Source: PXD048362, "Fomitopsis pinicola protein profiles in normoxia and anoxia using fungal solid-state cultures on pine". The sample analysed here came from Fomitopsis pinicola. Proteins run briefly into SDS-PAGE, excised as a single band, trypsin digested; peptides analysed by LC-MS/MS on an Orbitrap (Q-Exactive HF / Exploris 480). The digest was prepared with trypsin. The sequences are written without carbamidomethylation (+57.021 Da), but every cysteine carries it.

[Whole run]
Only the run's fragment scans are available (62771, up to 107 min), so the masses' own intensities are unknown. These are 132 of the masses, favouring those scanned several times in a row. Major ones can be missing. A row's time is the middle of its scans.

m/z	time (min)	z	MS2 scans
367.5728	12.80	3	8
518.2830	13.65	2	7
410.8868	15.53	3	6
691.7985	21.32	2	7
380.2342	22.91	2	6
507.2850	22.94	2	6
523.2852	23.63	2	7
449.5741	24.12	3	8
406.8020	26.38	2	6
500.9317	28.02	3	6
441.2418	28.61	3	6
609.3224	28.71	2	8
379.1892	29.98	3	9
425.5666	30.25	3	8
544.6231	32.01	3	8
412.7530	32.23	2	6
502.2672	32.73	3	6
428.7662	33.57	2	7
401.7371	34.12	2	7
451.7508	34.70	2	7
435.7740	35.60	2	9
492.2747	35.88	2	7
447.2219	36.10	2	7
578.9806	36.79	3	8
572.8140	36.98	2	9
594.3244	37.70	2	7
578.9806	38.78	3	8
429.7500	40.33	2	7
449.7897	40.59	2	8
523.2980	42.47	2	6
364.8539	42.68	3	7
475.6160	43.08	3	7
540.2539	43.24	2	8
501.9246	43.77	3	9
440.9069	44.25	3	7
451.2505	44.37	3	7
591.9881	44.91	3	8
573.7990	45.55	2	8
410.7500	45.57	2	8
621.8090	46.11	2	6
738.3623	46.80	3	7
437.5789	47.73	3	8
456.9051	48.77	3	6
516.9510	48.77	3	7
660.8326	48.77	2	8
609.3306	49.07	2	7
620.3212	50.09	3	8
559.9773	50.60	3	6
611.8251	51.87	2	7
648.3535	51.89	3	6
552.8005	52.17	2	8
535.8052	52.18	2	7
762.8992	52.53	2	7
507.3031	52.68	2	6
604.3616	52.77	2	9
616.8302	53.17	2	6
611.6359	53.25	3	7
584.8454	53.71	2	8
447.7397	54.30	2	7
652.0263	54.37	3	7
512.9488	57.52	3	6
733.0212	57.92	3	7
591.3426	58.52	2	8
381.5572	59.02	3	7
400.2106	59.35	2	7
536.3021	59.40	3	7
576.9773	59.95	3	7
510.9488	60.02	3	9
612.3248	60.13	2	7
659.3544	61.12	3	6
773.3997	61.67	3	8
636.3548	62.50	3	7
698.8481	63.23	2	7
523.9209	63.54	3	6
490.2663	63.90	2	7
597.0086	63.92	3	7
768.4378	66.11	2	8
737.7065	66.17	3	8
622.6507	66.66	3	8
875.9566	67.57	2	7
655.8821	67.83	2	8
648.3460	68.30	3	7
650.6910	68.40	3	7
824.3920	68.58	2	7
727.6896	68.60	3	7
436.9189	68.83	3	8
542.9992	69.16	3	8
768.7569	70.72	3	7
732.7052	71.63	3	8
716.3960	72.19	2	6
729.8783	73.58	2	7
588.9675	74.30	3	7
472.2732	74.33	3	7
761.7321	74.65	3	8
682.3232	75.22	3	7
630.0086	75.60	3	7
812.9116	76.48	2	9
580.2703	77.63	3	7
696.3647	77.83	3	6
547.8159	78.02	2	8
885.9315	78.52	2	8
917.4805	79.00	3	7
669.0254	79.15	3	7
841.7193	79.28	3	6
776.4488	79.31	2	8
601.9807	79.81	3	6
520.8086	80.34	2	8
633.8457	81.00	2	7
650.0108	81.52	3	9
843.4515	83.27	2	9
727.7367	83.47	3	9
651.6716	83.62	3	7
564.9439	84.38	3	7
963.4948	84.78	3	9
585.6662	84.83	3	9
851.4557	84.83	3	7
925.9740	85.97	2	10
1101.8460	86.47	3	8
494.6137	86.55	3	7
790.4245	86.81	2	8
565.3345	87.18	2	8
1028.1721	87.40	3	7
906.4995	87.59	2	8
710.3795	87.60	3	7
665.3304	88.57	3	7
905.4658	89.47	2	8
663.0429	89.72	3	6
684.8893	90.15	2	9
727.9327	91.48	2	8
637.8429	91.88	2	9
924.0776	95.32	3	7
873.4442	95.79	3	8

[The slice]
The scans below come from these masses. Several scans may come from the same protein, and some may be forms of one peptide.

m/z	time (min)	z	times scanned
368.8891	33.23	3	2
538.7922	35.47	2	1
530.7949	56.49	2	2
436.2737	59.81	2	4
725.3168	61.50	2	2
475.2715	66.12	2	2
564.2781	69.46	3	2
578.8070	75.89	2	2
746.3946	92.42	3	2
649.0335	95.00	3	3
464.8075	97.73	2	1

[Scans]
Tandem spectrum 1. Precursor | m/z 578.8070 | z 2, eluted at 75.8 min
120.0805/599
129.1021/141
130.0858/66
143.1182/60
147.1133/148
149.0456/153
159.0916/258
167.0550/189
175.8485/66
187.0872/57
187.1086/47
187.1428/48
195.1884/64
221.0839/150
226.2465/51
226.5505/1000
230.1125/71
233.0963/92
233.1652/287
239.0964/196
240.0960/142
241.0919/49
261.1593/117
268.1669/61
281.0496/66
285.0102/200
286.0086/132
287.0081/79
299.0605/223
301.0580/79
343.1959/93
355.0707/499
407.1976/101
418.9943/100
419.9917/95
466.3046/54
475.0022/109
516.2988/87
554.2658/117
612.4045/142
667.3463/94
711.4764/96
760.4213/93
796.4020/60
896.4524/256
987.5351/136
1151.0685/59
Top candidate: LFTQLFMEK (confidence 0.99)
From: Cytochrome P450 (FOMPIDRAFT_1163803, S8E8C6, Fomitopsis schrenkii)
Matched peaks: 120.08 immonium F, 129.10 y1-H2O, 130.09 y1-NH3, 147.11 y1, 233.17 a2, 261.16 b2, 343.20 int(TQL), 407.20 y3, 554.27 y4, 667.35 y5, 896.45 y7

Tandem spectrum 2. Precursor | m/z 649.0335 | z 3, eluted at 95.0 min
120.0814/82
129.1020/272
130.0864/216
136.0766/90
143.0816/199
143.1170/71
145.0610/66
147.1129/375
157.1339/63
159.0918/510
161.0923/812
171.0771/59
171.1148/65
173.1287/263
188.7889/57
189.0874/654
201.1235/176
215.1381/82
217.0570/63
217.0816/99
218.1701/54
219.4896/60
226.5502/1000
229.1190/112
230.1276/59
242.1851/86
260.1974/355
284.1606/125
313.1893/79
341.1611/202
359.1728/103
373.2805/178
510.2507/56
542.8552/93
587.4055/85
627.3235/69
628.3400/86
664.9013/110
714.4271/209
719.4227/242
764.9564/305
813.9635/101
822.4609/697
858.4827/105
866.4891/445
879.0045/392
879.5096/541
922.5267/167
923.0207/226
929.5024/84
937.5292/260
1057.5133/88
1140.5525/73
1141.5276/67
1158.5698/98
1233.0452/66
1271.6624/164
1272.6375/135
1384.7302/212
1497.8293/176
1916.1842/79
Top candidate: TSLDTVEDRDLLTLLLK (confidence 0.99)
From: Cytochrome P450 (FOMPIDRAFT_1163803, S8E8C6, Fomitopsis schrenkii)
Matched peaks: 129.10 y1-H2O, 130.09 y1-NH3, 147.11 y1, 161.09 a2, 171.08 b2-H2O, 173.13 int(SL-CO), 189.09 b2, 201.12 int(SL), 215.14 int(LT), 217.08 int(DT), 229.12 int(LD), 242.19 y2-H2O, 260.20 y2, 284.16 b3-H2O, 373.28 y3, 542.86 y9²⁺, 587.41 y5, 664.90 y11²⁺, 714.43 y12²⁺, 764.96 y13²⁺, 813.96 y14-NH3²⁺, 822.46 y14²⁺, 879.00 y15²⁺, 879.51 y15²⁺ isotope, 922.53 y16²⁺, 923.02 y16²⁺ isotope
Probably mixed in: ATWAFAGFVLGR, charge 2, m/z 648.35; its peaks: 359.17 b3, 719.42 y7, 866.49 y8, 937.53 y9

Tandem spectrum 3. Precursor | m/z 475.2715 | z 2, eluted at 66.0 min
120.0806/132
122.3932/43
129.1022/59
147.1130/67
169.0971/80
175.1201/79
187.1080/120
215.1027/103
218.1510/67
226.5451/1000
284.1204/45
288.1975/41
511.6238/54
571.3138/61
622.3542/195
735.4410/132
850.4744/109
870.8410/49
Top candidate: VDIFSGLAK (confidence 0.99)
From: Cytochrome P450 (FOMPIDRAFT_1163803, S8E8C6, Fomitopsis schrenkii)
Matched peaks: 120.08 immonium F, 129.10 y1-H2O, 147.11 y1, 187.11 a2, 215.10 b2, 218.15 y2, 622.35 y6, 735.44 y7, 850.47 y8

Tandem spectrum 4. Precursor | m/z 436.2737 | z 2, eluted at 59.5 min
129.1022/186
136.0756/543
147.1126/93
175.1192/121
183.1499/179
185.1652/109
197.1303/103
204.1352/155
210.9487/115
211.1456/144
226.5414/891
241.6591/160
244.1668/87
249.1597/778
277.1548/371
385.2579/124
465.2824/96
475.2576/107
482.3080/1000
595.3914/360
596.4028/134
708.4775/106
Top candidate: YLIPPLR (confidence 0.90)
From: Cytochrome P450 (FOMPIDRAFT_1163803, S8E8C6, Fomitopsis schrenkii)
Matched peaks: 136.08 immonium Y, 175.12 y1, 183.15 int(IP-CO), 211.15 int(IP), 241.66 y4²⁺, 249.16 a2, 277.15 b2, 385.26 y3, 465.28 y4-NH3, 482.31 y4, 595.39 y5, 708.48 y6

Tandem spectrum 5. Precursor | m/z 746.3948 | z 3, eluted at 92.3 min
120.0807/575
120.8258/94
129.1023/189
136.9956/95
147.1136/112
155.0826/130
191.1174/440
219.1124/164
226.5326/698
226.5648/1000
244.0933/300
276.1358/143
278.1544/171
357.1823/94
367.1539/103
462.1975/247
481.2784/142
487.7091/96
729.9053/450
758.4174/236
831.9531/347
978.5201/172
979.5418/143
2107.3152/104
Top candidate: AFQDIFGPPTGKPELFTLMK (confidence 0.90)
From: Cytochrome P450 (FOMPIDRAFT_1163803, S8E8C6, Fomitopsis schrenkii)
Matched peaks: 120.08 immonium F, 129.10 y1-H2O, 147.11 y1, 155.08 int(GP), 191.12 a2, 219.11 b2, 244.09 int(QD), 276.14 int(FQ), 278.15 y2, 462.20 b4, 481.28 int(PPTGK), 729.91 y13²⁺, 758.42 y14²⁺, 831.95 y15²⁺, 978.52 y8

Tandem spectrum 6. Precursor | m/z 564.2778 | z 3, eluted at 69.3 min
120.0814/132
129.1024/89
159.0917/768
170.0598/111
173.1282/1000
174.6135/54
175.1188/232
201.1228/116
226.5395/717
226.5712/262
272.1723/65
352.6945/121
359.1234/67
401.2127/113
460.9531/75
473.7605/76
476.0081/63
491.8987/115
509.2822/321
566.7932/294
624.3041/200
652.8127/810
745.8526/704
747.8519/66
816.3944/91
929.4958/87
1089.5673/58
Top candidate: SLWGDDALEFRPER (confidence 0.99)
From: Cytochrome P450 (FOMPIDRAFT_1163803, S8E8C6, Fomitopsis schrenkii)
Matched peaks: 120.08 immonium F, 159.09 immonium W, 173.13 a2, 175.12 y1, 201.12 b2, 352.69 y5²⁺, 401.21 y3, 473.76 y7²⁺, 509.28 y8²⁺, 566.79 y9²⁺, 624.30 y10²⁺, 652.81 y11²⁺, 745.85 y12²⁺, 816.39 y6-NH3

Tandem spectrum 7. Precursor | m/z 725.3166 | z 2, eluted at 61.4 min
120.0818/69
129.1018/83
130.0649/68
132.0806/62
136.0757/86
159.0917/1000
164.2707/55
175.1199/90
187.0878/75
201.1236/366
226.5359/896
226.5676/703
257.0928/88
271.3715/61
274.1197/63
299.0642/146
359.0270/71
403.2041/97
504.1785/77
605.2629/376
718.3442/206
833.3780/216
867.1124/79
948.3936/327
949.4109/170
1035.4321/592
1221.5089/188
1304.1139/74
Top candidate: DIWSDDISDNGGR (confidence 0.99)
From: Cytochrome P450 (FOMPIDRAFT_1163803, S8E8C6, Fomitopsis schrenkii)
Matched peaks: 159.09 immonium W, 175.12 y1, 201.12 a2, 274.12 int(WS), 403.20 y4, 605.26 y6, 718.34 y7, 833.38 y8, 948.39 y9, 1035.43 y10, 1221.51 y11

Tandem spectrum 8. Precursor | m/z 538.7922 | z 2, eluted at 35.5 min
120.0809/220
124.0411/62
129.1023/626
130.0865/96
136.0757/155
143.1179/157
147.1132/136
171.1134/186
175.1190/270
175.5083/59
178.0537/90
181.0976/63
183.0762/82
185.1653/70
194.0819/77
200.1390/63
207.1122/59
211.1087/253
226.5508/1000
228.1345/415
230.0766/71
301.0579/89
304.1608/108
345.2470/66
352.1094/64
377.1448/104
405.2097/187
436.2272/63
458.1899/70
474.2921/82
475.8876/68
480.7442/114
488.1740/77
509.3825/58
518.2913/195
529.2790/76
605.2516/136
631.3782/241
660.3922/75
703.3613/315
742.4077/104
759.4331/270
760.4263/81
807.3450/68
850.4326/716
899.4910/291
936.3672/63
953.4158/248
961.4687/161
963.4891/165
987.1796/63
Top candidate: IGM(ox)QLLTER (confidence 0.99)
From: Cytochrome P450 (FOMPIDRAFT_1163803, S8E8C6, Fomitopsis schrenkii)
Matched peaks: 143.12 a2, 171.11 b2, 175.12 y1, 304.16 y2, 405.21 y3, 518.29 y4, 631.38 y5, 742.41 y6-NH3, 759.43 y6, 899.49 y8-CH4SO, 963.49 y8
Probably mixed in: VQFGGDEVVK, charge 2, m/z 539.28; its peaks: 147.11 y1, 228.13 b2, 345.25 y3, 474.29 y4, 703.36 y7, 850.43 y8

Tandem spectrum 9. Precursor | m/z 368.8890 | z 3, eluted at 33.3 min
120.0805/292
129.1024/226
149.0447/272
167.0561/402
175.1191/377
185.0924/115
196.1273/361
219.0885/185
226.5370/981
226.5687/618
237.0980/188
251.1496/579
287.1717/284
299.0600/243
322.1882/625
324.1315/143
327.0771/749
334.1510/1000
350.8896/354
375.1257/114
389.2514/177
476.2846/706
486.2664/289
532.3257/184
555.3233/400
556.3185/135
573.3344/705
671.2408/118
Top candidate: LHAPLPSTLR (confidence 0.99)
From: Cytochrome P450 (FOMPIDRAFT_1163803, S8E8C6, Fomitopsis schrenkii)
Matched peaks: 175.12 y1, 251.15 b2, 287.17 y5²⁺, 322.19 b3, 389.25 y3, 476.28 y4, 532.33 b5, 555.32 y5-H2O, 573.33 y5

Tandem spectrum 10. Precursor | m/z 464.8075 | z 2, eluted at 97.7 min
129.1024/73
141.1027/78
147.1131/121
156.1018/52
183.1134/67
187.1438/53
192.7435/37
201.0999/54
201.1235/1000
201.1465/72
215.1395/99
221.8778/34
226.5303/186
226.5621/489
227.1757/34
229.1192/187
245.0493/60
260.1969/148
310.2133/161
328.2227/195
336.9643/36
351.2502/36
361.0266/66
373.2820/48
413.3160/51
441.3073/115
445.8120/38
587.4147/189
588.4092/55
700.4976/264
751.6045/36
Against scan 2, the neutral mass is about 1016.48 Da lighter. The peaks in common include that scan's y1, y2, y3 and y5.
Top candidate: DLLTLLLK (confidence 0.70) or DLLTLLIK (confidence 0.25)
From: Cytochrome P450 (FOMPIDRAFT_1163803, S8E8C6, Fomitopsis schrenkii)
Matched peaks under the best match: 129.10 y1-H2O, 147.11 y1, 187.14 int(LT-CO), 201.12 a2, 215.14 int(LT), 227.18 int(LL), 229.12 b2, 260.20 y2, 310.21 int(LLT-H2O), 328.22 int(LLT), 373.28 y3, 441.31 int(LLTL), 587.41 y5, 700.50 y6

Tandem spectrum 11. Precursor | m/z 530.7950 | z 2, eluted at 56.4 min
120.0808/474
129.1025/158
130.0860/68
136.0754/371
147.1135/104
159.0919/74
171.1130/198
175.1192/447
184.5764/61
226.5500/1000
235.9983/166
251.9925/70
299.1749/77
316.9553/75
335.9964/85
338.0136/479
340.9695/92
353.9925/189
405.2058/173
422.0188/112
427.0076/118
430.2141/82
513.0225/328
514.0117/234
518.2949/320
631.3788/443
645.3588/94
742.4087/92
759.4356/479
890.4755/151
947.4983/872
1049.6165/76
Compared with scan 8, the neutral mass is about 15.99 Da lighter. Recurring here: scan 8's b2, y1, y3, y4, y5 and y6. Moved by the same mass: scan 8's y8 to 947.50.
Top candidate: IGMQLLTER (confidence 0.99)
From: Cytochrome P450 (FOMPIDRAFT_1163803, S8E8C6, Fomitopsis schrenkii)
Matched peaks: 171.11 b2, 175.12 y1, 405.21 y3, 430.21 b4, 518.29 y4, 631.38 y5, 742.41 y6-NH3, 759.44 y6, 890.48 y7, 947.50 y8

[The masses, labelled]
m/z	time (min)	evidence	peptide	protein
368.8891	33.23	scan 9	LHAPLPSTLR	Cytochrome P450 (S8E8C6)
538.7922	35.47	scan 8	IGM(ox)QLLTER	Cytochrome P450 (S8E8C6)
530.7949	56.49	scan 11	IGMQLLTER	Cytochrome P450 (S8E8C6)
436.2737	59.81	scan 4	YLIPPLR	Cytochrome P450 (S8E8C6)
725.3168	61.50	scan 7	DIWSDDISDNGGR	Cytochrome P450 (S8E8C6)
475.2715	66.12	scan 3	VDIFSGLAK	Cytochrome P450 (S8E8C6)
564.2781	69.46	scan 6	SLWGDDALEFRPER	Cytochrome P450 (S8E8C6)
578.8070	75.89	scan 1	LFTQLFMEK	Cytochrome P450 (S8E8C6)
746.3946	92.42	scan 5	AFQDIFGPPTGKPELFTLMK	Cytochrome P450 (S8E8C6)
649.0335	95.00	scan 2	TSLDTVEDRDLLTLLLK	Cytochrome P450 (S8E8C6)
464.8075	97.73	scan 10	DLLTLLLK (I or L uncertain)	Cytochrome P450 (S8E8C6)

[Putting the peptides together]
- Scans 1, 2, 3, 4, 5, 6, 7, 8, 9, 10 and 11: 10 peptides of Cytochrome P450 (FOMPIDRAFT_1163803, S8E8C6, Fomitopsis schrenkii). These scans cover residues 131-139, 145-157, 160-168, 198-224, 244-252, 267-283, 368-377 and 422-435 of its 529 residues.